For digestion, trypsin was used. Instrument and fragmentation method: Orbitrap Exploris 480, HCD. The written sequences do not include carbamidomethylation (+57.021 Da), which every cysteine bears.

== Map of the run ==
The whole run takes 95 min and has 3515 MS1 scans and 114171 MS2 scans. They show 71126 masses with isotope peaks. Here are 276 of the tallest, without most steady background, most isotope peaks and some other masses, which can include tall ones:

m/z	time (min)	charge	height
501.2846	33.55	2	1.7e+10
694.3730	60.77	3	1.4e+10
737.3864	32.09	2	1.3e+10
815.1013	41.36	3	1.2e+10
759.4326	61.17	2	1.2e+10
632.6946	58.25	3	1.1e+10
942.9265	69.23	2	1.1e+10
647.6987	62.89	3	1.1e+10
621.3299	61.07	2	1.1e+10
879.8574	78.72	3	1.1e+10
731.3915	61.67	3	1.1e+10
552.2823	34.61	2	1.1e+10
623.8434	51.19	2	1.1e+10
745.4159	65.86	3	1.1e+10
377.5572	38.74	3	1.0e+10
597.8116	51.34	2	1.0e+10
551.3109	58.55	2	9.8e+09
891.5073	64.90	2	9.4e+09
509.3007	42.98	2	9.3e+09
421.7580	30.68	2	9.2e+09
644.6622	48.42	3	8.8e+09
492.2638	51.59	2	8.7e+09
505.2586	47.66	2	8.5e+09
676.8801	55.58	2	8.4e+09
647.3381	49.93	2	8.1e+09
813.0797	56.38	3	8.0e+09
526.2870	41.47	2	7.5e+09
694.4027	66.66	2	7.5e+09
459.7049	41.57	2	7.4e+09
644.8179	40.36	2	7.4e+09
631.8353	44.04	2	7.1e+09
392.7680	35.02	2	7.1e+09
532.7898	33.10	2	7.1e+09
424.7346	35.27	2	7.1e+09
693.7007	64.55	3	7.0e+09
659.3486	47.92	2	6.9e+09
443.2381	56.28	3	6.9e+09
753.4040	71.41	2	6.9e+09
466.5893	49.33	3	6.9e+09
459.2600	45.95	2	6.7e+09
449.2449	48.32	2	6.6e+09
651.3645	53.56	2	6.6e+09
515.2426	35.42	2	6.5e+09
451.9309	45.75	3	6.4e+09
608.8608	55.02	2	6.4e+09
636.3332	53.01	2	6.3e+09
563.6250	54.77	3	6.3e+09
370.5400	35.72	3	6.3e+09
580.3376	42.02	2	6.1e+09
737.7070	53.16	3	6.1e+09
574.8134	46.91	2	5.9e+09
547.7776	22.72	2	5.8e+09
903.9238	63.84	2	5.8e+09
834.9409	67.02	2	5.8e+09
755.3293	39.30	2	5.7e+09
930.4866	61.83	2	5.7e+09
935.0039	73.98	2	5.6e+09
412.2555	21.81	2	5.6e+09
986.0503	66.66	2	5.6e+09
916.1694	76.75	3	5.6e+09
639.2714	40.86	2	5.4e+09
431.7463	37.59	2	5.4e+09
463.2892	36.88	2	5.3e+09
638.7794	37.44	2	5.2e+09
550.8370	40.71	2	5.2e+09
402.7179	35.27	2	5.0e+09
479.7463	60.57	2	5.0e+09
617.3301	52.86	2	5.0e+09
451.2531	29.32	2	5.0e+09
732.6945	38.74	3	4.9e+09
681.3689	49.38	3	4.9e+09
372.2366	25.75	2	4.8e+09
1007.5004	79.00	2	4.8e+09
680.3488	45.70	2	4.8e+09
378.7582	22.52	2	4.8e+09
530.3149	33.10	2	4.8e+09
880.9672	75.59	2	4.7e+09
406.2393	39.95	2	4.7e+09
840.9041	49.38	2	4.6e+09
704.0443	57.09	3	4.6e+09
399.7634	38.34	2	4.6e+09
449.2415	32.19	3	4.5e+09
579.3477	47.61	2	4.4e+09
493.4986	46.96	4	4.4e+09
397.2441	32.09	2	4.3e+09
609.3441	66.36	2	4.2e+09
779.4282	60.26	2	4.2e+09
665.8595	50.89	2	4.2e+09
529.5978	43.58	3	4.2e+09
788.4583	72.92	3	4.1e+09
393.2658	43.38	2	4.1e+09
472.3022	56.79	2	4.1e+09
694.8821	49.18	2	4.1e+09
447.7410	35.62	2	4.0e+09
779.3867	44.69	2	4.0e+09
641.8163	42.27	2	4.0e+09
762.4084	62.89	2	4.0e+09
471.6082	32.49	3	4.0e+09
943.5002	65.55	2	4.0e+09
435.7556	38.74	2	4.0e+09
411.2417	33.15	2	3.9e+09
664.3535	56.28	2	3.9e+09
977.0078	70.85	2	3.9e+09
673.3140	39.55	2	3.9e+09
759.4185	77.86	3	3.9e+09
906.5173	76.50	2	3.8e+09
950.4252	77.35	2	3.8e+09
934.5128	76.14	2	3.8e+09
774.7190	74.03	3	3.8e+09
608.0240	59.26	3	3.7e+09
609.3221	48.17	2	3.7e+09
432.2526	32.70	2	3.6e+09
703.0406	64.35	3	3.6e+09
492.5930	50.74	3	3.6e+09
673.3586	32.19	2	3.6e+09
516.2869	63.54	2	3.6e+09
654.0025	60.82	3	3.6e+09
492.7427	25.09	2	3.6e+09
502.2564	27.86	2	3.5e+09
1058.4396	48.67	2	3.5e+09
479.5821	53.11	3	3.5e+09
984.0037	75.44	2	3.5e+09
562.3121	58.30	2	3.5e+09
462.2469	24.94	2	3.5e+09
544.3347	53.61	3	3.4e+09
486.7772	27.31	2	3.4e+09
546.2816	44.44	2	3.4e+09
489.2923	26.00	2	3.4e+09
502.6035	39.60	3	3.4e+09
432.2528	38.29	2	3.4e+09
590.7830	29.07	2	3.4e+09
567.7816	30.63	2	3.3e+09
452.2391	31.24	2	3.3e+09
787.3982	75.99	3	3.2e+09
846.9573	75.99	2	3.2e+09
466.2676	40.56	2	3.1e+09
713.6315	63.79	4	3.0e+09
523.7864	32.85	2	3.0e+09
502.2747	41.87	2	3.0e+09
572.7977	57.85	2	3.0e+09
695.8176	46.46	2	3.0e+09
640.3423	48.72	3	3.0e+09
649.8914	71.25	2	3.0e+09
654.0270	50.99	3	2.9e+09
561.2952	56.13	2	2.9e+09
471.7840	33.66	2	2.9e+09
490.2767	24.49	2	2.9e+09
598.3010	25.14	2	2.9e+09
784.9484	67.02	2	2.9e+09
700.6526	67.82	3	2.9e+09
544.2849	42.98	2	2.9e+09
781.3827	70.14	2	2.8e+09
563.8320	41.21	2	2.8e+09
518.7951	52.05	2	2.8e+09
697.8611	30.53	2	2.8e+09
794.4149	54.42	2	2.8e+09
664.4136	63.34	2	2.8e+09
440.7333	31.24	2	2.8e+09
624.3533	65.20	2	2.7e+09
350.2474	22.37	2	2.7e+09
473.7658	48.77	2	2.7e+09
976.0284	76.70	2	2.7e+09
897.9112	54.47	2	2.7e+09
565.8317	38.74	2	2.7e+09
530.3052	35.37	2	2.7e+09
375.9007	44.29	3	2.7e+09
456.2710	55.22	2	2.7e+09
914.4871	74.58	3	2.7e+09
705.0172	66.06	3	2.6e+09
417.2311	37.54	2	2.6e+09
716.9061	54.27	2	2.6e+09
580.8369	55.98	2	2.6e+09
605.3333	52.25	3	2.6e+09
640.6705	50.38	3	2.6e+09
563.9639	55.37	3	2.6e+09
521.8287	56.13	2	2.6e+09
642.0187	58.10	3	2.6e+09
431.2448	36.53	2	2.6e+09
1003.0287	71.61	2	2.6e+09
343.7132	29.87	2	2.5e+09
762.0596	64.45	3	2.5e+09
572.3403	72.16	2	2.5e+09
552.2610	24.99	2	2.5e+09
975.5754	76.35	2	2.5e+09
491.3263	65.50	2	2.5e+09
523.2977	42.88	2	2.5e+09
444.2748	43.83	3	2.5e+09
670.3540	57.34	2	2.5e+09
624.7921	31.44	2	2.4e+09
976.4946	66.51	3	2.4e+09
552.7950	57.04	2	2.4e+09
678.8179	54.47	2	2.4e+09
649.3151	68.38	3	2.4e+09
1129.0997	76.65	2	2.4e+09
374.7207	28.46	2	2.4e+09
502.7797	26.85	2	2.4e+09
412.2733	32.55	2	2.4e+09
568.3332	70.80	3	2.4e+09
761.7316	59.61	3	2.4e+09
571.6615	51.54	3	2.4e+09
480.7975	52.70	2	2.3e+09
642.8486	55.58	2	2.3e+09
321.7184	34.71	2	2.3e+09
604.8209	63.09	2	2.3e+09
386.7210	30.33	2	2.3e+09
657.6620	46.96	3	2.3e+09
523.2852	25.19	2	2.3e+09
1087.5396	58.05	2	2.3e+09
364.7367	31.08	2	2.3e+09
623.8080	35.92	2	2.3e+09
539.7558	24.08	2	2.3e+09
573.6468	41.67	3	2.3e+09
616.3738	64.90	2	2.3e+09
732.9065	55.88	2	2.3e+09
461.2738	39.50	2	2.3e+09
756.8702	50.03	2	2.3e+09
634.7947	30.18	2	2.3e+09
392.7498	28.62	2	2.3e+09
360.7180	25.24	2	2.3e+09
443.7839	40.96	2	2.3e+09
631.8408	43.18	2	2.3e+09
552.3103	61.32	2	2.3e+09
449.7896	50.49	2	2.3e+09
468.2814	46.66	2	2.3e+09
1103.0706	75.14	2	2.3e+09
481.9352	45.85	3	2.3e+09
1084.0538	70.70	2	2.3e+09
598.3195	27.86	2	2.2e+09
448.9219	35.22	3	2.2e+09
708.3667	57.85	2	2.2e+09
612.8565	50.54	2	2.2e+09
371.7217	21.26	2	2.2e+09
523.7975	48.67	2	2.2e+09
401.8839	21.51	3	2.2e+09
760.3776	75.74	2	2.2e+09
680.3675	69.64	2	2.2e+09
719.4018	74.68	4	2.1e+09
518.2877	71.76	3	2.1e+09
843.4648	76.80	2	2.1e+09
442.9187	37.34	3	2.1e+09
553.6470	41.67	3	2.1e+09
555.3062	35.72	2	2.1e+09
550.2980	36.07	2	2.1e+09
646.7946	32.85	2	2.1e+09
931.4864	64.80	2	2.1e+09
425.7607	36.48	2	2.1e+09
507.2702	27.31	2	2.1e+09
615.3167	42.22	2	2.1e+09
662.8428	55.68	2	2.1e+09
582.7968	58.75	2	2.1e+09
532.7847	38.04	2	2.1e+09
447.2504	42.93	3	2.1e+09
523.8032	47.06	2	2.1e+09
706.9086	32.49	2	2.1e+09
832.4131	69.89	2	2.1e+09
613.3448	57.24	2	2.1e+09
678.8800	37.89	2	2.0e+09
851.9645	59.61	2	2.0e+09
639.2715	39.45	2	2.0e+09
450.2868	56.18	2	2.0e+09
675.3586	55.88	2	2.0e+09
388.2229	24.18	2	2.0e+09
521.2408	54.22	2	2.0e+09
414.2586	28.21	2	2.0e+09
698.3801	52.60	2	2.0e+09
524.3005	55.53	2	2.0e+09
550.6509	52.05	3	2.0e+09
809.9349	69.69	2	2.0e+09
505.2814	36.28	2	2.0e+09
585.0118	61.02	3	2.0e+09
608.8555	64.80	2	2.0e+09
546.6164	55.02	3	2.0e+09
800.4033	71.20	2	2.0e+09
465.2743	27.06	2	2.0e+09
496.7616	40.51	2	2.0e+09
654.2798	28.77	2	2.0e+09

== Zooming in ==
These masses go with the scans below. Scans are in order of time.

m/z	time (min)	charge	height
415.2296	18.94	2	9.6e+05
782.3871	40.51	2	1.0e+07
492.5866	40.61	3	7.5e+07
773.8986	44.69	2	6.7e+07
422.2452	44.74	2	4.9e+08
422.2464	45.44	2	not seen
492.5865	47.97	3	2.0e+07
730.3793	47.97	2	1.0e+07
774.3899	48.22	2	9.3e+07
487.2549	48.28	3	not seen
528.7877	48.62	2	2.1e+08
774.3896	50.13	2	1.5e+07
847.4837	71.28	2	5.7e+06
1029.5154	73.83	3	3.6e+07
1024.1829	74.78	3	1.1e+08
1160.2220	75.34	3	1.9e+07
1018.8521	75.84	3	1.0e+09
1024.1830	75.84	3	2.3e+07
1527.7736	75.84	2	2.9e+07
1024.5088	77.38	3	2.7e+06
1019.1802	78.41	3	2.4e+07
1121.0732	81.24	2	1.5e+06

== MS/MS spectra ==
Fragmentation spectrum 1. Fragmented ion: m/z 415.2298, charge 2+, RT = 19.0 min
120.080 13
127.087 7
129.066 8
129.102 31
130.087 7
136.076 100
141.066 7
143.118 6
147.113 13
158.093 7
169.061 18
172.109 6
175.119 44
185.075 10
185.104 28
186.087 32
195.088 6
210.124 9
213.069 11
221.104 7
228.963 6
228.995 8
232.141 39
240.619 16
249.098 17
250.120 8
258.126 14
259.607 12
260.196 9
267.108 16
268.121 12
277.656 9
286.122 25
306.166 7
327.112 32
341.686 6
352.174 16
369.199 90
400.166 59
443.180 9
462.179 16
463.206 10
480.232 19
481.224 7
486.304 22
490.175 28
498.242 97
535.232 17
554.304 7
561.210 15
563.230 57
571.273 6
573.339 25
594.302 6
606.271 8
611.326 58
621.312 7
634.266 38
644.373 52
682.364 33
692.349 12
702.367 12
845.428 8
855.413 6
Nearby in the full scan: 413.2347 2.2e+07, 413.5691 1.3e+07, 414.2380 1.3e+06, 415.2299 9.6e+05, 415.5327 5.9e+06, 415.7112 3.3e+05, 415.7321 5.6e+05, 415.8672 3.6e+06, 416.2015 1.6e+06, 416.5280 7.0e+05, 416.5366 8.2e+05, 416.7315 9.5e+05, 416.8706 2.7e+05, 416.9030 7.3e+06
Leading candidate: unknown

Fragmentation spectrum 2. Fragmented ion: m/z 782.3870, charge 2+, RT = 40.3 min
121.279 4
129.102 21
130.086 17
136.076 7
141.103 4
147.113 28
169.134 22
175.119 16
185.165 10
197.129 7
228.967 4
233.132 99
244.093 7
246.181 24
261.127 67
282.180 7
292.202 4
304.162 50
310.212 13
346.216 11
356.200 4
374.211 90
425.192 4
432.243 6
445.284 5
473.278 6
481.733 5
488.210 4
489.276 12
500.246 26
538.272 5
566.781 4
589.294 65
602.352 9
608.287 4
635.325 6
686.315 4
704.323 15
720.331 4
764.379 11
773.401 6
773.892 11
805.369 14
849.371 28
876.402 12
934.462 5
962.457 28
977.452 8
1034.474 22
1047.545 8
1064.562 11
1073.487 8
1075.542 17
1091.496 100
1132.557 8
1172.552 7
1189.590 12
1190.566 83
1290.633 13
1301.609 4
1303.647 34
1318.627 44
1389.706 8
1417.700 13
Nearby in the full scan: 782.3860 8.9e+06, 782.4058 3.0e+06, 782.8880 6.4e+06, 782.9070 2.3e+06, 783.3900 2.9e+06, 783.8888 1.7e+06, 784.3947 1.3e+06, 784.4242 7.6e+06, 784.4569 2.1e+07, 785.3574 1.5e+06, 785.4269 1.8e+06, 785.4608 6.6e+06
Leading candidate: M[Oxidation]IIVGGTATN[Deamidated]GIDER
ID confidence: 99%
Ion assignments:
y1 175.119
y2 304.162
y5 589.294
y6 704.323
y7 805.369
y8 876.402
y9 977.452
y10 1034.474
y11 1091.496
y12 1190.566
y13 1303.647
b2 261.127
b3 374.211
b4 473.278
y6-H2O 686.315
y11-H2O 1073.487
y12-H2O 1172.552
b2-CH4SO 197.129
b3-CH4SO 310.212
b3-H2O 356.200
a2 233.132
a3 346.216
a4 445.284

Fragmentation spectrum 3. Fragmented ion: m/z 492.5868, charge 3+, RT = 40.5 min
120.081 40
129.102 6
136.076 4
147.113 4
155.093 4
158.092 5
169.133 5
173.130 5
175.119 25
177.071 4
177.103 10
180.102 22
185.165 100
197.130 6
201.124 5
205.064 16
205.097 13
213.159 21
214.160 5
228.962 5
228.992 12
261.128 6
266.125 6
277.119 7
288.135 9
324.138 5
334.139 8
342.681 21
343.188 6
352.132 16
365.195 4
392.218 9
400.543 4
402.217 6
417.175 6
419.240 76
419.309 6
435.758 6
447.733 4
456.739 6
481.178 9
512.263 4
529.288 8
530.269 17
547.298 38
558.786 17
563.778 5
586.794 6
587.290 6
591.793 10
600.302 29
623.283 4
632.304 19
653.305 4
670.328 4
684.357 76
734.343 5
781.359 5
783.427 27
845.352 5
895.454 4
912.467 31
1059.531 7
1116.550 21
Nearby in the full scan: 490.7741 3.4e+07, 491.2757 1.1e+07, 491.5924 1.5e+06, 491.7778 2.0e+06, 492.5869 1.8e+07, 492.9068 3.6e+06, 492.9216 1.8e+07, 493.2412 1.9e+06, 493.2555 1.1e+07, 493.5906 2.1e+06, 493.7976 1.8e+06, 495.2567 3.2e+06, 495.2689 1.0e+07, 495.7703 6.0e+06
Leading candidate: VIM[Oxidation]GFEVHQPFR
ID confidence: 99%
Ion assignments:
y1 175.119
y3 419.240
y4 547.298
y5 684.357
y5++ 342.681
y6 783.427
y6++ 392.218
y7 912.467
y7++ 456.739
y8 1059.531
y8++ 530.269
y9 1116.550
y9++ 558.786
y10++ 632.304
b2 213.159
y1-NH3 158.092
y3-NH3 402.217
y4-H2O 529.288
y7-NH3 895.454
y7-H2O++ 447.733
y10-CH4SO++ 600.302
y10-H2O++ 623.283
a2 185.165
int(M[Oxidation]G-CO) 177.071
int(GF-CO) 177.103
int(M[Oxidation]G) 205.064
int(GF) 205.097
int(IM[Oxidation]) 261.128
int(HQ) 266.125
int(FE) 277.119
int(GFE) 334.139
int(M[Oxidation]GF) 352.132
int(VHQ) 365.195
int(M[Oxidation]GFE) 481.178
immonium F 120.081

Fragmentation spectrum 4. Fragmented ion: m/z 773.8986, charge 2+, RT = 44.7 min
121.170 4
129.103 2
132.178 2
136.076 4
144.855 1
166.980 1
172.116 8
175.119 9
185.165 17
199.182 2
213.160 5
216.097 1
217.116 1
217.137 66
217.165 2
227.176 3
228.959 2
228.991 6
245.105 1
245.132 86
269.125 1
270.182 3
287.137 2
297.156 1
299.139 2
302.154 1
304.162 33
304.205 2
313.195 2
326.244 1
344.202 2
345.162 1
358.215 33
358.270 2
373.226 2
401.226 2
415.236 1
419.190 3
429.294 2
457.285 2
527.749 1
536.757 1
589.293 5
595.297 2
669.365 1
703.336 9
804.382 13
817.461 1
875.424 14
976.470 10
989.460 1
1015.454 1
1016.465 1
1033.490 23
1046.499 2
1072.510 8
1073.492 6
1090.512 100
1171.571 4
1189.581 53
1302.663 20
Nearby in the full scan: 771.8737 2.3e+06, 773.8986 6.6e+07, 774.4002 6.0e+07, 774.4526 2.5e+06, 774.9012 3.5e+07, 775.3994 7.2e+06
Against scan 2, the neutral mass is about 16.98 Da lighter. Recurring here: scan 2's y1, y2 and y5.
Leading candidate: MIIVGGTATNGIDER
ID confidence: 99%
Ion assignments:
y1 175.119
y2 304.162
y3 419.190
y5 589.293
y6 703.336
y7 804.382
y8 875.424
y9 976.470
y10 1033.490
y11 1090.512
y12 1189.581
y12++ 595.297
y13 1302.663
b2 245.132
b3 358.215
b4 457.285
y2-NH3 287.137
y10-NH3 1016.465
y11-H2O 1072.510
y11-NH3 1073.492
y11-H2O++ 536.757
y12-H2O 1171.571
a2 217.137
int(IV-CO) 185.165
int(II-CO) 199.182
int(IV) 213.160
int(TN) 216.097
int(II) 227.176
int(IVG) 270.182
int(IIV) 326.244

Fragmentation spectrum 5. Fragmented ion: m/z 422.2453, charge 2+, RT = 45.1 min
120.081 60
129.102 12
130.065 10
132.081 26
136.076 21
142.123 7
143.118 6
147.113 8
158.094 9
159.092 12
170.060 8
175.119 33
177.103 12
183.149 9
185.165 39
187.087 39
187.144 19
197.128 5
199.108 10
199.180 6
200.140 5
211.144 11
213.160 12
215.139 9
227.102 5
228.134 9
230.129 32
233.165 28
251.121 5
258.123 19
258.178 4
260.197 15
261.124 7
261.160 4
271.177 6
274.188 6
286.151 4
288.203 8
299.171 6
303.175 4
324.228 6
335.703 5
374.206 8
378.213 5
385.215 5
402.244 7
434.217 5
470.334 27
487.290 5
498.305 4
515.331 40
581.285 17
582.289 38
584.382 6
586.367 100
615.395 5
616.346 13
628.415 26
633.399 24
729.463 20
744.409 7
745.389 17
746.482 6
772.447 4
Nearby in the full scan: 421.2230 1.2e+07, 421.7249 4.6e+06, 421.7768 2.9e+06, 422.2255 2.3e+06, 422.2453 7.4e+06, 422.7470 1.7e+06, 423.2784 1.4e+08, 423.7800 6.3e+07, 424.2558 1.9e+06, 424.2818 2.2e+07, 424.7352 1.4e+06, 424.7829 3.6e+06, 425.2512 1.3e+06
Leading candidate: AWALNLR
ID confidence: 99%
Ion assignments:
y1 175.119
y2 288.203
y3 402.244
y4 515.331
y5 586.367
y6 772.447
b2 258.123
y1-NH3 158.094
y2-NH3 271.177
y4-NH3 498.305
y6-NH3++ 378.213
a2 230.129
int(ALN) 299.171
immonium W 159.092

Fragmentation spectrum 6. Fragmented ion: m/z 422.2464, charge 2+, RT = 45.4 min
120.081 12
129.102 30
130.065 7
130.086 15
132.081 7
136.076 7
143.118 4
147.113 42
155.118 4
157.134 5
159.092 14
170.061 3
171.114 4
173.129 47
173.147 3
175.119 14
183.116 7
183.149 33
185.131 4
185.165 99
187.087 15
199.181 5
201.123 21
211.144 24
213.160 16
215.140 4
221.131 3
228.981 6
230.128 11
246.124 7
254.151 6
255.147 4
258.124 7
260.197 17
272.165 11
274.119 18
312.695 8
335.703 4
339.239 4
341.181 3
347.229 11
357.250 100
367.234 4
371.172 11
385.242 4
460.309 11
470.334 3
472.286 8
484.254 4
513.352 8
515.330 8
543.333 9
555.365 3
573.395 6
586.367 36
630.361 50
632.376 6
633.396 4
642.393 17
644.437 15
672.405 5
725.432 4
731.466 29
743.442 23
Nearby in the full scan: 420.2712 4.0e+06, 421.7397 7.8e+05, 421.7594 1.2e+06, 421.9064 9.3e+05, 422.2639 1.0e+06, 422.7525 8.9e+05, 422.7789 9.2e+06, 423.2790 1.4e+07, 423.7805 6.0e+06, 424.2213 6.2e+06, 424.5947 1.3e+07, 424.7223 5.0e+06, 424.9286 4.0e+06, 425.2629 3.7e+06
Same precursor as scan 5 and at about the same time. Recurring here: scan 5's b2, y1, y4 and y5.
Leading candidate: AWALNLR
ID confidence: 85%
Could also be: anything else - 15%
Ion assignments:
y1 175.119
y4 515.330
y5 586.367
b2 258.124
a2 230.128
immonium W 159.092

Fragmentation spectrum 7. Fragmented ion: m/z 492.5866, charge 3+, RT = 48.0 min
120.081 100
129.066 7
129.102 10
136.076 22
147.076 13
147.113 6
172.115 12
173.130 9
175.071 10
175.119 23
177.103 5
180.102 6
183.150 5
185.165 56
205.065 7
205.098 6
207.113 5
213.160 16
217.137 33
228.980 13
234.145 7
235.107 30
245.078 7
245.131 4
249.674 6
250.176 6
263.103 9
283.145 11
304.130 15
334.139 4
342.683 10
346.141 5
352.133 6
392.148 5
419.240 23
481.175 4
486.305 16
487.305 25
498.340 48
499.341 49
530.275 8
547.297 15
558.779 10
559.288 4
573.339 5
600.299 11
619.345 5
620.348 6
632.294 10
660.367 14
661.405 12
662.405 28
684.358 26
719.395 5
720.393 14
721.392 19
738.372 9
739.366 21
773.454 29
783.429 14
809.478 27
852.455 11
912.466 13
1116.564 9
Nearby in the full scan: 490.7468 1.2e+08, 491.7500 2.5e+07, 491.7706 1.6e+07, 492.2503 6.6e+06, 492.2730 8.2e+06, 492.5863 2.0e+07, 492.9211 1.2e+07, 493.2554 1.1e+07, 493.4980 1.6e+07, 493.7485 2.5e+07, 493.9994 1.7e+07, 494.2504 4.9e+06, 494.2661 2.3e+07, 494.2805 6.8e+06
Same precursor as scan 3, but 7 min later. Shared peaks include scan 3's y5, y5++, y6, y7, y8++, y9, y9++ and y10++.
Leading candidate: VIM[Oxidation]GFEVHQPFR
ID confidence: 99%
Ion assignments:
y1 175.119
y3 419.240
y4 547.297
y5 684.358
y5++ 342.683
y6 783.429
y7 912.466
y8++ 530.275
y9 1116.564
y9++ 558.779
y10++ 632.294
b2 213.160
y10-CH4SO++ 600.299
a2 185.165
p++ 738.372
int(GFE) 334.139
int(M[Oxidation]GF) 352.133
int(M[Oxidation]GFE) 481.175
immonium F 120.081

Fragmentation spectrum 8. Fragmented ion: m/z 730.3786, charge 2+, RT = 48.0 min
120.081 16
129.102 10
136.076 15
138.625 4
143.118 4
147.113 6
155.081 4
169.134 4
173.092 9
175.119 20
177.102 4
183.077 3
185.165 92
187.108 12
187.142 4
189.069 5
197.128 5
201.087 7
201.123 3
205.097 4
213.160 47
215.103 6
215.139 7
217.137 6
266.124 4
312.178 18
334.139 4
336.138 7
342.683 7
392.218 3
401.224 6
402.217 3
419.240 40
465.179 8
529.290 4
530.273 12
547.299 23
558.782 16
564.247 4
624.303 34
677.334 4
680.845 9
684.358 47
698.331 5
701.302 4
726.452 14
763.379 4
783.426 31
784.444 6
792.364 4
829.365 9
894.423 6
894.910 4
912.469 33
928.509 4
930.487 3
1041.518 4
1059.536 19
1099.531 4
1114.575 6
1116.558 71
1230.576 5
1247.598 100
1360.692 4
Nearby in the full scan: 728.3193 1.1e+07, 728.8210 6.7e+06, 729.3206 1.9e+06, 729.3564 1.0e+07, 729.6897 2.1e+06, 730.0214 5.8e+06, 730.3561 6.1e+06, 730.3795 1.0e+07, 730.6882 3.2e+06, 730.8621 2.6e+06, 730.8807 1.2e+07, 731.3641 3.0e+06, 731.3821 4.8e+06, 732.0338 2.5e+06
Compared with scan 7, this peptide measures about 16.00 Da lighter. The peaks in common include scan 7's y3, y4, y5, y6, y7, y8++, y9 and y9++. Shifted by that mass, divided by the ion's charge: that scan's y10++ to 624.303.
Leading candidate: VIMGFEVHQPFR
ID confidence: 99%
Ion assignments:
y1 175.119
y3 419.240
y4 547.299
y5 684.358
y6 783.426
y6++ 392.218
y7 912.469
y8 1059.536
y8++ 530.273
y9 1116.558
y9++ 558.782
y10 1247.598
y10++ 624.303
y11 1360.692
y11++ 680.845
b2 213.160
b4 401.224
b6 677.334
b9 1041.518
y3-NH3 402.217
y4-H2O 529.290
y9-NH3 1099.531
y10-NH3 1230.576
a2 185.165
int(GF-CO) 177.102
int(MG) 189.069
int(GF) 205.097
int(HQ) 266.124
int(GFE) 334.139
int(MGF) 336.138
int(MGFE) 465.179
immonium F 120.081

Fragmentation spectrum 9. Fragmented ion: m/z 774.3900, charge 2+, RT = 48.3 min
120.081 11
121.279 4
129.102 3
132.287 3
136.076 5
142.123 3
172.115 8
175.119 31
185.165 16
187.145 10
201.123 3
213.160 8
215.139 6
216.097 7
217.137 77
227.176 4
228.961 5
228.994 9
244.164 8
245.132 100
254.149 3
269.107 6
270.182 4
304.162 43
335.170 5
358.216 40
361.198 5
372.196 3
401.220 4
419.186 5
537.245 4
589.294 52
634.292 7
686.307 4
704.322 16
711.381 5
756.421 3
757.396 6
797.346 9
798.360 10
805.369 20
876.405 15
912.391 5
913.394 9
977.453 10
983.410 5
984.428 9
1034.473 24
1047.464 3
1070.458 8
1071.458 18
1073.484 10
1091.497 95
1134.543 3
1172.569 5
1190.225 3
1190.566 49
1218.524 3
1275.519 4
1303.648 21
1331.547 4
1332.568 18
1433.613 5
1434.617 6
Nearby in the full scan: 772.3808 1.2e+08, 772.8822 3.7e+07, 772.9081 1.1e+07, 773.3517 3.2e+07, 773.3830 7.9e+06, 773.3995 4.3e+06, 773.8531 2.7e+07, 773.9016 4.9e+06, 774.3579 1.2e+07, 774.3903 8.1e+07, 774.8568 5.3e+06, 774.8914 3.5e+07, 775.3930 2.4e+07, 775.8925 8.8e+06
Relative to scan 4, this peptide measures about 0.98 Da heavier. Shared peaks include that scan's b2, b3, y1, y2, y3 and y5. Moved by the same mass: that scan's y6 to 704.322, y7 to 805.369, y8 to 876.405, y9 to 977.453, y10 to 1034.473.
Leading candidate: MIIVGGTATN[Deamidated]GIDER
ID confidence: 99%
Ion assignments:
y1 175.119
y2 304.162
y3 419.186
y5 589.294
y6 704.322
y7 805.369
y8 876.405
y9 977.453
y10 1034.473
y11 1091.497
y12 1190.566
y13 1303.648
b2 245.132
b3 358.216
y6-H2O 686.307
y11-H2O 1073.484
y11-H2O++ 537.245
a2 217.137
int(IV-CO) 185.165
int(IV) 213.160
int(GGT) 216.097
int(II) 227.176
int(IVG) 270.182

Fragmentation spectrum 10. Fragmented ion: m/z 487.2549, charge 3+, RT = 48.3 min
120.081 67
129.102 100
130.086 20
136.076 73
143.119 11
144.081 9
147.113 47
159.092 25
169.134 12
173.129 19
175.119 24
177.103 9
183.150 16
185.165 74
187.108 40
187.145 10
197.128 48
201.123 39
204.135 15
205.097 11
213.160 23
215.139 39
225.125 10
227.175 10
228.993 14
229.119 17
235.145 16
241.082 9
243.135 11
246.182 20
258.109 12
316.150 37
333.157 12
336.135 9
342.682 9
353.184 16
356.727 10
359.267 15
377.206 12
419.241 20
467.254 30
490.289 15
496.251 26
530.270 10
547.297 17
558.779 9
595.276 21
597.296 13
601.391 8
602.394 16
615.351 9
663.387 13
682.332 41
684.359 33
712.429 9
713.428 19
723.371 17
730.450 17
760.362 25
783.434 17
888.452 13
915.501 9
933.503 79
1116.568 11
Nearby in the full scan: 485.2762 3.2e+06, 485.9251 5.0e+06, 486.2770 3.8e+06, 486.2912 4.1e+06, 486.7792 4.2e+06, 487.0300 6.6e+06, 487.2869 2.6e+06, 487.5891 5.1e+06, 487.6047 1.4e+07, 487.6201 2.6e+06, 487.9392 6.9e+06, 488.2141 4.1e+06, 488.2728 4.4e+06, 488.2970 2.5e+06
Same neutral mass as scan 8, at another charge and at about the same time. The peaks in common include that scan's y1, y3, y4, y5, y6, y8++, y9 and y9++.
Leading candidate: VIMGFEVHQPFR
ID confidence: 99%
Ion assignments:
y1 175.119
y3 419.241
y4 547.297
y5 684.359
y5++ 342.682
y6 783.434
y8++ 530.270
y9 1116.568
y9++ 558.779
b2 213.160
a2 185.165
int(MGF) 336.135
immonium F 120.081

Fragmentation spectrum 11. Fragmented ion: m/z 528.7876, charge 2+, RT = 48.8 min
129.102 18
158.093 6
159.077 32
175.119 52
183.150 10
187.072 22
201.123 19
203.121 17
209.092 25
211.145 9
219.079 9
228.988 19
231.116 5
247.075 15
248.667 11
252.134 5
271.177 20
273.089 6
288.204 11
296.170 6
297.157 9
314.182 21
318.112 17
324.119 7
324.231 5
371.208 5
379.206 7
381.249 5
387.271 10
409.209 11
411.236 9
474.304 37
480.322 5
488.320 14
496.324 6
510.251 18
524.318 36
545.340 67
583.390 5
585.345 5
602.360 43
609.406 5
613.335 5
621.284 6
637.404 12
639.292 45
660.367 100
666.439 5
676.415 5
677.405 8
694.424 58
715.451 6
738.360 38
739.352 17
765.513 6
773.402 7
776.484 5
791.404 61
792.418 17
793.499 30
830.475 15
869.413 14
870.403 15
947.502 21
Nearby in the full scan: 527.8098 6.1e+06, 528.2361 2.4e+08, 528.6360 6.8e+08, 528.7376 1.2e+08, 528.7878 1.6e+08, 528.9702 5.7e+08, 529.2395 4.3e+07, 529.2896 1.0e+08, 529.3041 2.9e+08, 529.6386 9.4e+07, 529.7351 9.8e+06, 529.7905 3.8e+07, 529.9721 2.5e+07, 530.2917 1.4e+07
Leading candidate: EPDINSLIR
ID confidence: 95%
Ion assignments:
y1 175.119
y2 288.204
y4 488.320
y5 602.360
y6 715.451
y7 830.475
y1-NH3 158.093
y2-NH3 271.177
b2-H2O 209.092
b3-H2O 324.119

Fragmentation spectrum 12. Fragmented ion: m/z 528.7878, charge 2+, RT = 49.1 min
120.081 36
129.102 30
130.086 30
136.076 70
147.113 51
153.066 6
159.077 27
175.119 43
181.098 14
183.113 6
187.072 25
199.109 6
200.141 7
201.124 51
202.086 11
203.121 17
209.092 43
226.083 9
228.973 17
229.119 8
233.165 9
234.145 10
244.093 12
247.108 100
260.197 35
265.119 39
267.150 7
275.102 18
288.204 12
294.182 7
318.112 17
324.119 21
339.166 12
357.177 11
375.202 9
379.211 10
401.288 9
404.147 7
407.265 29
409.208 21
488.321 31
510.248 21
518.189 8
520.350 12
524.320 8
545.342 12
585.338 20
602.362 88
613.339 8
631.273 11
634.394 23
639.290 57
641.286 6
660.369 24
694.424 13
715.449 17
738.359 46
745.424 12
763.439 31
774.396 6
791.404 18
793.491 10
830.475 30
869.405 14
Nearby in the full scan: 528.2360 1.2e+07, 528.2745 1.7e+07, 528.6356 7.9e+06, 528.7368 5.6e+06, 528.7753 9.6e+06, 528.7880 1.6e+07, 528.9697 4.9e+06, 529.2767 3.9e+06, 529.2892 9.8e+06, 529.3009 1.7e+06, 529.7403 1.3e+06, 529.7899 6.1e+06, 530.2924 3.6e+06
Same precursor as scan 11 and at about the same time. The peaks in common include that scan's y1, y2, y4, y5, y6 and y7.
Leading candidate: EPDINSLIR
ID confidence: 99%
Ion assignments:
y1 175.119
y2 288.204
y3 401.288
y4 488.321
y5 602.362
y6 715.449
y7 830.475
y5-NH3 585.338
b2-H2O 209.092
b3-H2O 324.119
a2 199.109

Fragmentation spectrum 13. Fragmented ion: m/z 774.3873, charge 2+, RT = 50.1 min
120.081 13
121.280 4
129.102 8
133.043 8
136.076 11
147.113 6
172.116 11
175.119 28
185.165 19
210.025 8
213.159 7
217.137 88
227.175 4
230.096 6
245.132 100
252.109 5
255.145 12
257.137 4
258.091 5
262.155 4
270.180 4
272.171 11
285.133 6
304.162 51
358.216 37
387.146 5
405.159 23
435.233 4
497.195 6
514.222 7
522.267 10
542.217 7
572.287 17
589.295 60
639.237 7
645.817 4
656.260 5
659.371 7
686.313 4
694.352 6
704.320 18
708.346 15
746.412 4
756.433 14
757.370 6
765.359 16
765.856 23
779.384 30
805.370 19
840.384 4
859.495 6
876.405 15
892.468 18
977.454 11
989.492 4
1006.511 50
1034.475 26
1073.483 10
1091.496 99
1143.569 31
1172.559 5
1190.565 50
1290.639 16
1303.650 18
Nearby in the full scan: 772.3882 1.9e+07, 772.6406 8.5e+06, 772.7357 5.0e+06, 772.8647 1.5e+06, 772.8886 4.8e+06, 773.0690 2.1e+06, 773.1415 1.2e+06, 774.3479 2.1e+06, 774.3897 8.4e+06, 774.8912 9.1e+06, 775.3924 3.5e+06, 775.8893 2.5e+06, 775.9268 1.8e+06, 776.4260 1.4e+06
Same precursor as scan 9, but 2 min later. The peaks in common include scan 9's y6, y7, y8, y9, y10, y11, y12 and y13.
Leading candidate: MIIVGGTATN[Deamidated]GIDER
ID confidence: 99%
Ion assignments:
y1 175.119
y2 304.162
y5 589.295
y6 704.320
y7 805.370
y8 876.405
y9 977.454
y10 1034.475
y11 1091.496
y12 1190.565
y13 1303.650
b2 245.132
b3 358.216
y6-H2O 686.313
y11-H2O 1073.483
y12-H2O 1172.559
a2 217.137
int(IV-CO) 185.165
int(IV) 213.159
int(II) 227.175
int(IVG) 270.180

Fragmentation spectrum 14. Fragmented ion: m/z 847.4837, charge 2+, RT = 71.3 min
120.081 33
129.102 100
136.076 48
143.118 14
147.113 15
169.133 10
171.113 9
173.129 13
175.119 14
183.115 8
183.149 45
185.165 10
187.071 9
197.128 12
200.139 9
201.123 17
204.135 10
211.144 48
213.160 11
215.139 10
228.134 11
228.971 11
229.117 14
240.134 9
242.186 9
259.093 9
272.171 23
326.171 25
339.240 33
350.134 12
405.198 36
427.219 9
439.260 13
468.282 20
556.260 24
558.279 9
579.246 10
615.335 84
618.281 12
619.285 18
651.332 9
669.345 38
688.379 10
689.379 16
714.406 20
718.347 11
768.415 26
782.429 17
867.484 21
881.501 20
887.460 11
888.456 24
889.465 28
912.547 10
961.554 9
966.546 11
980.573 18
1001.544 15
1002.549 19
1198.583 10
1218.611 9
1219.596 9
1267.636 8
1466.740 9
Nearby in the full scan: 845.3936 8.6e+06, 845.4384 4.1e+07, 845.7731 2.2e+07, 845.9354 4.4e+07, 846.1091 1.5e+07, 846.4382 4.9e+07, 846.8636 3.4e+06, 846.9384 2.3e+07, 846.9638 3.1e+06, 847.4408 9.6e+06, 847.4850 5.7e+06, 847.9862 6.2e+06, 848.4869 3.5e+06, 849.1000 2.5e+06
Leading candidate: LPLDTEIVVVPLKEE
ID confidence: 99%
Ion assignments:
y3 405.198
y5 615.335
y6 714.406
y8 912.547
b2 211.144
b4 439.260
b6 669.345
b7 782.429
b8 881.501
b9 980.573
y2-H2O 259.093
b6-H2O 651.332
a2 183.149
int(PLD) 326.171
int(PLK) 339.240
int(PLDT) 427.219
int(PLKE) 468.282
int(PLDTE) 556.260

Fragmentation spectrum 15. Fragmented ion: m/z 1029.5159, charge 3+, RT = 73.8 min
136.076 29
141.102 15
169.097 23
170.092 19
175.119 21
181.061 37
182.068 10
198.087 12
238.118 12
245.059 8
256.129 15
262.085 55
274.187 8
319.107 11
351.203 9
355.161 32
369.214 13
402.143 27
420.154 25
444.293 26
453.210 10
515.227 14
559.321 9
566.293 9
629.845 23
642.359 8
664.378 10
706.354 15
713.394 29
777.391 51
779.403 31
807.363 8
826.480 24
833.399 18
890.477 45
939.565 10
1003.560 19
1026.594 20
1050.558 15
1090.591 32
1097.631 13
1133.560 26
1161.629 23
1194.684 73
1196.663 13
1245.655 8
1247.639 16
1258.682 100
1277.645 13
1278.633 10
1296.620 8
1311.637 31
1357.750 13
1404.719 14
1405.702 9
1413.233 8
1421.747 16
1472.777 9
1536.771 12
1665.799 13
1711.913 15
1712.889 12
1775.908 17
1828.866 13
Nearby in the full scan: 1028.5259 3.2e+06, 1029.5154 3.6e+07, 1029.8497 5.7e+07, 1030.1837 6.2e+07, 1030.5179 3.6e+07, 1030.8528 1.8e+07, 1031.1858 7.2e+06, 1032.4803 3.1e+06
Leading candidate: NM[Oxidation]GTIGGVISHLDPAADYPASLIAM[Oxidation]DAVVR
ID confidence: 99%
Ion assignments:
y1 175.119
y2 274.187
y4 444.293
y5 559.321
y6 706.354
y7 777.391
y8 890.477
y9 1003.560
y10 1090.591
y11 1161.629
y12 1258.682
y12++ 629.845
y13 1421.747
y14 1536.771
y17 1775.908
y25++ 1277.645
y28++ 1413.233
b2 262.085
b3 319.107
b4 420.154
b13 1311.637
b17 1665.799
b17++ 833.399
b18 1828.866
y6-CH4SO 642.359
y7-CH4SO 713.394
y8-CH4SO 826.480
y9-CH4SO 939.565
y10-CH4SO 1026.594
y11-CH4SO 1097.631
y12-CH4SO 1194.684
y13-CH4SO 1357.750
y13-NH3 1404.719
y14-CH4SO 1472.777
y25-CH4SO++ 1245.655
b2-CH4SO 198.087
b2-NH3 245.059
b4-H2O 402.143
b5-H2O 515.227
b13-CH4SO 1247.639
int(PA-CO) 141.102
int(PA) 169.097
int(PAS-H2O) 238.118
int(PAS) 256.129
int(DPAA) 355.161
int(PASL) 369.214
int(SHLD) 453.210
immonium Y 136.076

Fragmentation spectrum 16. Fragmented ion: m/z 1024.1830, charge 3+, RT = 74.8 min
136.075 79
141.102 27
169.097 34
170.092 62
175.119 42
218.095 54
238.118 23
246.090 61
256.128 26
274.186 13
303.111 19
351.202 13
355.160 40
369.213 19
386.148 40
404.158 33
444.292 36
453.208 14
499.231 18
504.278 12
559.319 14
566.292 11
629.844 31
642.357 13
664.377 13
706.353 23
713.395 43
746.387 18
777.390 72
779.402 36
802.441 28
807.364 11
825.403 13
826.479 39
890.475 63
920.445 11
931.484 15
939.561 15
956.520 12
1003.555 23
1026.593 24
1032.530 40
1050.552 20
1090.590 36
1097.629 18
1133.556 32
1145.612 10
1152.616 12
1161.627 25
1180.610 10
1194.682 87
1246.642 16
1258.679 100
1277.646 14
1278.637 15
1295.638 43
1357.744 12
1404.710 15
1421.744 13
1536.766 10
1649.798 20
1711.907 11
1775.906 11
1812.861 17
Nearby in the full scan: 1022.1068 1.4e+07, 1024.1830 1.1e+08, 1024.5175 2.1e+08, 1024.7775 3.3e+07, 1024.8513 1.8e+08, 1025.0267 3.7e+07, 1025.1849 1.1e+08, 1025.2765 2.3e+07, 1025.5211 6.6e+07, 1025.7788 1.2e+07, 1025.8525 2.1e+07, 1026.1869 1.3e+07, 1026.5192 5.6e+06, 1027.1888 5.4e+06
Against scan 15, the neutral mass is about 16.00 Da lighter. Recurring here: that scan's y10, y11, y12, y12++, y13, y14, y17 and y25++. Moved by the same mass: scan 15's b2 to 246.090, b3 to 303.111, b4 to 404.158, b13 to 1295.638, b17 to 1649.798.
Leading candidate: NMGTIGGVISHLDPAADYPASLIAM[Oxidation]DAVVR
ID confidence: 99%
Ion assignments:
y1 175.119
y2 274.186
y4 444.292
y5 559.319
y6 706.353
y7 777.390
y8 890.475
y9 1003.555
y10 1090.590
y11 1161.627
y12 1258.679
y12++ 629.844
y13 1421.744
y14 1536.766
y17 1775.906
y25++ 1277.646
b2 246.090
b3 303.111
b4 404.158
b12 1180.610
b13 1295.638
b17 1649.798
b17++ 825.403
b18 1812.861
y6-CH4SO 642.357
y7-CH4SO 713.395
y8-CH4SO 826.479
y9-CH4SO 939.561
y10-CH4SO 1026.593
y11-CH4SO 1097.629
y12-CH4SO 1194.682
y13-CH4SO 1357.744
y13-NH3 1404.710
y17-CH4SO 1711.907
b4-H2O 386.148
b5-H2O 499.231
a2 218.095
a12 1152.616
int(PA-CO) 141.102
int(PA) 169.097
int(PAS-H2O) 238.118
int(PAS) 256.128
int(DPAA) 355.160
int(PASL) 369.213
int(SHLD) 453.208
immonium Y 136.075
Likely co-fragmented peptide: KGSITQMPILTMPNDDITHPIPDLTGYITEGQITLDR [z=4] - y4 504.278, b7 746.387, y7 802.441, y8 931.484, b9 956.520, y9 1032.530, y10 1145.612

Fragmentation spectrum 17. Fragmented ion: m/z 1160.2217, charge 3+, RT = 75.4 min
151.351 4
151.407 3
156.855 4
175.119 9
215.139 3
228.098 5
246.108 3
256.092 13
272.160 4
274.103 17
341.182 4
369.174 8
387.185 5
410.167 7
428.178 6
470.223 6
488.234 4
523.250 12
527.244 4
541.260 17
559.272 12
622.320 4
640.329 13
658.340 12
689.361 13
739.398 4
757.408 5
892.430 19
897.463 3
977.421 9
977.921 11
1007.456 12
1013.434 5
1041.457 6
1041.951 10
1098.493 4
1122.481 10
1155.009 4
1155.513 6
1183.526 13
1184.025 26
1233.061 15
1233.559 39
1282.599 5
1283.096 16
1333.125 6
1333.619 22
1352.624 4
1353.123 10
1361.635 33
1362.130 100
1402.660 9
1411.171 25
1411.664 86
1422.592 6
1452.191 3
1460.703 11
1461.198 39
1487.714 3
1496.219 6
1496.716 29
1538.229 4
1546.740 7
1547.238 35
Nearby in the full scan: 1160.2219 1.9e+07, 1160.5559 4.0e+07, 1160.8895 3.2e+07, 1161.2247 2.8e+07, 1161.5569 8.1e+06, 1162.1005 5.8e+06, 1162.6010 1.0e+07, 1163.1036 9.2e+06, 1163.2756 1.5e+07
Leading candidate: DGTITAVVGTVVGNLGAPYRDANDDDSGNVMSAAR
ID confidence: 99%
Ion assignments:
y1 175.119
y9 892.430
y10 1007.456
y11 1122.481
y14 1422.592
y18++ 977.421
y20++ 1041.457
y22++ 1155.009
y23++ 1183.526
y24++ 1233.061
y25++ 1282.599
y26++ 1333.125
y27++ 1361.635
y28++ 1411.171
y29++ 1460.703
y30++ 1496.219
y31++ 1546.740
b3 274.103
b4 387.185
b5 488.234
b6 559.272
b7 658.340
b8 757.408
b31++ 1538.229
y27-H2O++ 1352.624
y27-NH3++ 1353.123
y28-NH3++ 1402.660
y29-NH3++ 1452.191
y30-NH3++ 1487.714
b3-H2O 256.092
b4-H2O 369.174
b5-H2O 470.223
b6-H2O 541.260
b7-H2O 640.329
b8-H2O 739.398
b10-H2O 897.463
a3 246.108
int(TI) 215.139
int(GTI) 272.160
y18++ M+1 977.921
y20++ M+1 1041.951
y22++ M+1 1155.513
y23++ M+1 1184.025
y24++ M+1 1233.559
y25++ M+1 1283.096
y27++ M+1 1362.130

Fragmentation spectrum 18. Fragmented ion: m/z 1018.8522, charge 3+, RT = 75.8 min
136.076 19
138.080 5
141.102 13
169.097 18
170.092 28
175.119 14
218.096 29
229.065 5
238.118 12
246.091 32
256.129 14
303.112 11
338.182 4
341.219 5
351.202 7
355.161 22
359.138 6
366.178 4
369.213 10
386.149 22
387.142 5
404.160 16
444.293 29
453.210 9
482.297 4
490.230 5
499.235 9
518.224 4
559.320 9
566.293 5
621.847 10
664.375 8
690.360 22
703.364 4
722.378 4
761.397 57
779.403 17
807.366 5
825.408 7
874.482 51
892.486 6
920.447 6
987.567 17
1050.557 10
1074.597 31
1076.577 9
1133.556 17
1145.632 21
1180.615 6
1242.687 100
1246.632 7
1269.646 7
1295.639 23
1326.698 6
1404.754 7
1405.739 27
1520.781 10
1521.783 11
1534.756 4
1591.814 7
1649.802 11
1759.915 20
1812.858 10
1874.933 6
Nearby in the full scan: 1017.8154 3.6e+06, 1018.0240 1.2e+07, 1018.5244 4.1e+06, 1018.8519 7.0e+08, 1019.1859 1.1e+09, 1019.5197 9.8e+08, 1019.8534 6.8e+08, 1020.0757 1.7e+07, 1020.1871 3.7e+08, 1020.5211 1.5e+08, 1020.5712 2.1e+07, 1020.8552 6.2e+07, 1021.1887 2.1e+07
Compared with scan 16, the neutral mass is about 15.99 Da lighter. Recurring here: that scan's b12, b13, b17, b17++, b18, y1, y4 and y5. Moved by the same mass: that scan's y6 to 690.360, y7 to 761.397, y8 to 874.482, y9 to 987.567, y10 to 1074.597.
Leading candidate: NMGTIGGVISHLDPAADYPASLIAMDAVVR
ID confidence: 99%
Ion assignments:
y1 175.119
y4 444.293
y5 559.320
y6 690.360
y7 761.397
y8 874.482
y9 987.567
y10 1074.597
y11 1145.632
y12 1242.687
y12++ 621.847
y13 1405.739
y14 1520.781
y15 1591.814
y17 1759.915
y18 1874.933
y25++ 1269.646
b2 246.091
b3 303.112
b4 404.160
b12 1180.615
b13 1295.639
b16 1534.756
b17 1649.802
b17++ 825.408
b18 1812.858
b2-NH3 229.065
b4-H2O 386.149
b5-H2O 499.235
a2 218.096
int(PA-CO) 141.102
int(PA) 169.097
int(PAS-H2O) 238.118
int(PAS) 256.129
int(ISH) 338.182
int(DPAA) 355.161
int(HLD) 366.178
int(PASL) 369.213
int(SHLD) 453.210
int(PASLI) 482.297
int(PAADY) 518.224
immonium Y 136.076
y14 M+1 1521.783

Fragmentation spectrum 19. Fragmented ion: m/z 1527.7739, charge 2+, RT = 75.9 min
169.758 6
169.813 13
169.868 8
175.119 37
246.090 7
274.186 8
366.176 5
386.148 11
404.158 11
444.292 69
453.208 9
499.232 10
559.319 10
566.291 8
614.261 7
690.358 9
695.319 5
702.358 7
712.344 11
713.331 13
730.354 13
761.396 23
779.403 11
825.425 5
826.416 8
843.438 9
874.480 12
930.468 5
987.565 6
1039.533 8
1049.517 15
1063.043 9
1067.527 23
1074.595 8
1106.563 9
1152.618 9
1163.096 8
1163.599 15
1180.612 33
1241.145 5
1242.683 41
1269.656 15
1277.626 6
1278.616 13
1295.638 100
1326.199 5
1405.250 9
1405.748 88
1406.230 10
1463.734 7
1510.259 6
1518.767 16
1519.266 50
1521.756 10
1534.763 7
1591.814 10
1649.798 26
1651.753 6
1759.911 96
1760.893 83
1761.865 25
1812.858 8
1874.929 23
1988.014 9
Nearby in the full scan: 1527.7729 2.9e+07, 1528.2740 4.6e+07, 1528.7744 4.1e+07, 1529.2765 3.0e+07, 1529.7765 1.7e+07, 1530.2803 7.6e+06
The same neutral mass as scan 18, at another charge and at about the same time. Shared peaks include scan 18's y9, y10, y12, y13, y15, y17, y18 and y25++.
Leading candidate: NMGTIGGVISHLDPAADYPASLIAMDAVVR
ID confidence: 99%
Ion assignments:
y1 175.119
y2 274.186
y4 444.292
y5 559.319
y6 690.358
y7 761.396
y8 874.480
y9 987.565
y10 1074.595
y12 1242.683
y13 1405.748
y15 1591.814
y17 1759.911
y18 1874.929
y19 1988.014
y20++ 1063.043
y21++ 1106.563
y22++ 1163.096
y24++ 1241.145
y25++ 1269.656
y26++ 1326.199
b2 246.090
b4 404.158
b8 730.354
b9 843.438
b10 930.468
b11 1067.527
b12 1180.612
b13 1295.638
b15 1463.734
b16 1534.763
b17 1649.798
b18 1812.858
b4-H2O 386.148
b5-H2O 499.232
b7-NH3 614.261
b8-H2O 712.344
b8-NH3 713.331
b9-H2O 825.425
b9-NH3 826.416
b11-H2O 1049.517
b13-H2O 1277.626
b13-NH3 1278.616
a8 702.358
a11 1039.533
a12 1152.618
p-H2O++ 1518.767
p-NH3++ 1519.266
int(HLD) 366.176
int(SHLD) 453.208
y22++ M+1 1163.599

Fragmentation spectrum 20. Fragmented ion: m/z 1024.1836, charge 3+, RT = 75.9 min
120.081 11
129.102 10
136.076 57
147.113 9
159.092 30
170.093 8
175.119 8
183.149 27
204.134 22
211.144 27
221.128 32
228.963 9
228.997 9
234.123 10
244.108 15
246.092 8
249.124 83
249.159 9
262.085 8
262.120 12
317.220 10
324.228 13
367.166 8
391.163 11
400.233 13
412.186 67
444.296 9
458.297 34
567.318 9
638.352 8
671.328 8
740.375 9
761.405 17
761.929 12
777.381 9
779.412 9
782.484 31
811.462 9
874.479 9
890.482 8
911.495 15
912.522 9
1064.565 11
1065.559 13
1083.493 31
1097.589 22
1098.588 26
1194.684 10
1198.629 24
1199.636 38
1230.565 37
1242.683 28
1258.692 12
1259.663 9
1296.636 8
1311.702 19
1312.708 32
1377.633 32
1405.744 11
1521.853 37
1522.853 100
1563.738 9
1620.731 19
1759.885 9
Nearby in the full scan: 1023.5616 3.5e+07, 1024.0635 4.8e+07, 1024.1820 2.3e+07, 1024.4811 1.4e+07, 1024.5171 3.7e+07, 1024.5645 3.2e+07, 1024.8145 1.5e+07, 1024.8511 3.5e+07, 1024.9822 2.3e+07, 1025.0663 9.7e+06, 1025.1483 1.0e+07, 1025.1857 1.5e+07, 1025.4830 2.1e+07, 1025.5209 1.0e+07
Against scan 15, the neutral mass is about 16.00 Da lighter. Shared peaks include scan 15's b2, y1 and y4. Shifted by that mass: scan 15's y7 to 761.405, y8 to 874.479, y12 to 1242.683, y13 to 1405.744, y17 to 1759.885.
Leading candidate: NM[Oxidation]GTIGGVISHLDPAADYPASLIAMDAVVR
ID confidence: 90%
Ion assignments:
y1 175.119
y4 444.296
y7 761.405
y8 874.479
y12 1242.683
y13 1405.744
y17 1759.885
b2 262.085
b15++ 740.375
immonium Y 136.076
Likely co-fragmented peptide: LAGWGWFFGDEGSASYIGK [z=2] - y1 147.113, y2 204.134, y3 317.220, y6 638.352, b6 671.328, y11 1083.493, y12 1230.565, y13 1377.633, y15 1620.731

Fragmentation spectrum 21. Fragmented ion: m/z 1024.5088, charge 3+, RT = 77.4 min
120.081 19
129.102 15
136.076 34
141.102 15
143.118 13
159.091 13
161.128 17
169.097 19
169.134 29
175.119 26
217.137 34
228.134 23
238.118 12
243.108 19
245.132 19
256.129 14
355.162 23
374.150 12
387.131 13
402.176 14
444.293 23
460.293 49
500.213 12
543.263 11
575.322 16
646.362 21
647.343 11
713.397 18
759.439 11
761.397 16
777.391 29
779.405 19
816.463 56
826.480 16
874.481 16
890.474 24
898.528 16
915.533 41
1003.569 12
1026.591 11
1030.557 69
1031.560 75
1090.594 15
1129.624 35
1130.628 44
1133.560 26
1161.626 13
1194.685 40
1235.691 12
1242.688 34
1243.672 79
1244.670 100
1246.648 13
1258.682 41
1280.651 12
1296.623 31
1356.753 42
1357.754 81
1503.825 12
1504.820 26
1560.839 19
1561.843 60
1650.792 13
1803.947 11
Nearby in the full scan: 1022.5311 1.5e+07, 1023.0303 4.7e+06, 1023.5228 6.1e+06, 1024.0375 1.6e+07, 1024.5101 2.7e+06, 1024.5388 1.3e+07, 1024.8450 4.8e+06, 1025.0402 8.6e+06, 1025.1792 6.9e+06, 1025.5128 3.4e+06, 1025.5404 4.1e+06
Relative to scan 16, this peptide measures about 0.98 Da heavier. Recurring here: scan 16's y1, y4, y7, y8, y9, y10, y11 and y12. Moved by the same mass: scan 16's b13 to 1296.623, b17 to 1650.792.
Leading candidate: N[Deamidated]MGTIGGVISHLDPAADYPASLIAM[Oxidation]DAVVR
ID confidence: 85%
Could also be: anything else - 15%
Ion assignments:
y1 175.119
y4 444.293
y7 777.391
y8 890.474
y9 1003.569
y10 1090.594
y11 1161.626
y12 1258.682
b13 1296.623
b17 1650.792
y7-CH4SO 713.397
y8-CH4SO 826.480
y10-CH4SO 1026.591
y12-CH4SO 1194.685
y13-CH4SO 1357.754
b4-H2O 387.131
b5-H2O 500.213
immonium Y 136.076

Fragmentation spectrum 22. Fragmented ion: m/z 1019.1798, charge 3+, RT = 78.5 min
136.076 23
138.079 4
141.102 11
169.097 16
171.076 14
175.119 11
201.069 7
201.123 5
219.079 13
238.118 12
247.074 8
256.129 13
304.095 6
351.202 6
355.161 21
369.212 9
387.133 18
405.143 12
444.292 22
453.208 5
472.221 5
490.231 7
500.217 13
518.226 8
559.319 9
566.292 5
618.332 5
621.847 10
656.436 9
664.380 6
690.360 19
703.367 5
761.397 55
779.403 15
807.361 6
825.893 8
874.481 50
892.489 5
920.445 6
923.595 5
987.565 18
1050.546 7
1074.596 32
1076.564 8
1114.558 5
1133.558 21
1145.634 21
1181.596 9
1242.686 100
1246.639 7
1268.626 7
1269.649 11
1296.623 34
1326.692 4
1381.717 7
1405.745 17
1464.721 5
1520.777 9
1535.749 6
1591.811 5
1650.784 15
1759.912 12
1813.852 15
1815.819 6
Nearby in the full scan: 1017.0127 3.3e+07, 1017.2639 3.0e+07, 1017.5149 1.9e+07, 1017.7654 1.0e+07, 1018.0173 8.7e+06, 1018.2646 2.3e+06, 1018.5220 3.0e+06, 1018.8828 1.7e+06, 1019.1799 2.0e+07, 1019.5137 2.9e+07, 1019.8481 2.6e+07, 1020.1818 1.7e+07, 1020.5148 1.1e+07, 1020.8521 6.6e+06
Compared with scan 18, this peptide measures about 0.98 Da heavier. The peaks in common include that scan's y11, y12, y12++, y13, y14, y15, y17 and y25++. Shifted by that mass: scan 18's b2 to 247.074, b3 to 304.095, b4 to 405.143, b12 to 1181.596, b13 to 1296.623.
Leading candidate: N[Deamidated]MGTIGGVISHLDPAADYPASLIAMDAVVR
ID confidence: 98%
Ion assignments:
y1 175.119
y4 444.292
y5 559.319
y6 690.360
y7 761.397
y8 874.481
y9 987.565
y10 1074.596
y11 1145.634
y12 1242.686
y12++ 621.847
y13 1405.745
y14 1520.777
y15 1591.811
y17 1759.912
y25++ 1269.649
b2 247.074
b3 304.095
b4 405.143
b5 518.226
b12 1181.596
b13 1296.623
b15 1464.721
b16 1535.749
b17 1650.784
b17++ 825.893
b18 1813.852
b4-H2O 387.133
b5-H2O 500.217
a2 219.079
a5 490.231
a13 1268.626
int(PA-CO) 141.102
int(PA) 169.097
int(IS) 201.123
int(PAS-H2O) 238.118
int(PAS) 256.129
int(DPAA) 355.161
int(PASL) 369.212
int(SHLD) 453.208
immonium Y 136.076

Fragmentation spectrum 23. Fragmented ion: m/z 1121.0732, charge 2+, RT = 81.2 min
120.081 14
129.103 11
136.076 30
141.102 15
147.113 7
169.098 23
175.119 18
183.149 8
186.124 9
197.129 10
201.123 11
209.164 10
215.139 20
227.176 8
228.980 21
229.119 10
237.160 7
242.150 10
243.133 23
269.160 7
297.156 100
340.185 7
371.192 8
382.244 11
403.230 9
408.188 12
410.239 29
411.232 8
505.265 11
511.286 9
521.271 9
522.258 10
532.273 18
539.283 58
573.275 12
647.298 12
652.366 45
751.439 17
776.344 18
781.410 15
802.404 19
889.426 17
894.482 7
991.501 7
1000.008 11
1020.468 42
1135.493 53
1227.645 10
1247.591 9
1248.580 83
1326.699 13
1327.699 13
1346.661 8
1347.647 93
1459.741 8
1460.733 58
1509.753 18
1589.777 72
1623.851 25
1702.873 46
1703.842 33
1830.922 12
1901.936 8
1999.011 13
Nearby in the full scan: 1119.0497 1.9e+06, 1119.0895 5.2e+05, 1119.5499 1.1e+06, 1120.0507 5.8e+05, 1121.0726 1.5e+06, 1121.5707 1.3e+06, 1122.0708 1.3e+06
Leading candidate: IEPAQLEIVLDMLEDELRD
ID confidence: 99%
Ion assignments:
y3 403.230
y4 532.273
y5 647.298
y6 776.344
y7 889.426
y8 1020.468
y9 1135.493
y10 1248.580
y11 1347.647
y12 1460.733
y13 1589.777
y14 1702.873
y15 1830.922
y17 1999.011
y17++ 1000.008
b2 243.133
b3 340.185
b5 539.283
b6 652.366
b7 781.410
y17-NH3++ 991.501
b5-H2O 521.271
b5-NH3 522.258
a2 215.139
a5 511.286
int(PA-CO) 141.102
int(PA) 169.098
int(LD-CO) 201.123
int(LD) 229.119
int(QL) 242.150
int(PAQ) 297.156
int(QLE) 371.192
int(PAQL) 410.239

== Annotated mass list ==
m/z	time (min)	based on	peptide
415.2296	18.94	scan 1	unlabelled
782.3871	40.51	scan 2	M[Oxidation]IIVGGTATN[Deamidated]GIDER
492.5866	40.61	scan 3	VIM[Oxidation]GFEVHQPFR
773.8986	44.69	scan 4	MIIVGGTATNGIDER
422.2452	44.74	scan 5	AWALNLR
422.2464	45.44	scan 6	AWALNLR
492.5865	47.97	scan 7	VIM[Oxidation]GFEVHQPFR
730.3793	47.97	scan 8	VIMGFEVHQPFR
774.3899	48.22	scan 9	MIIVGGTATN[Deamidated]GIDER
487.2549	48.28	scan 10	VIMGFEVHQPFR
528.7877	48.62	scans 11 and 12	EPDINSLIR
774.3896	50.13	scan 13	MIIVGGTATN[Deamidated]GIDER
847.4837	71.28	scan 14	LPLDTEIVVVPLKEE
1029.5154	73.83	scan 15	NM[Oxidation]GTIGGVISHLDPAADYPASLIAM[Oxidation]DAVVR
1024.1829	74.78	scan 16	NMGTIGGVISHLDPAADYPASLIAM[Oxidation]DAVVR
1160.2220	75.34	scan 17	DGTITAVVGTVVGNLGAPYRDANDDDSGNVMSAAR
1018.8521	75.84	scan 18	NMGTIGGVISHLDPAADYPASLIAMDAVVR
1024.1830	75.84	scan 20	NM[Oxidation]GTIGGVISHLDPAADYPASLIAMDAVVR
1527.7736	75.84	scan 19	NMGTIGGVISHLDPAADYPASLIAMDAVVR
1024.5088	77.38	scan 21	N[Deamidated]MGTIGGVISHLDPAADYPASLIAM[Oxidation]DAVVR
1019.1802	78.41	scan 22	N[Deamidated]MGTIGGVISHLDPAADYPASLIAMDAVVR
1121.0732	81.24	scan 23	IEPAQLEIVLDMLEDELRD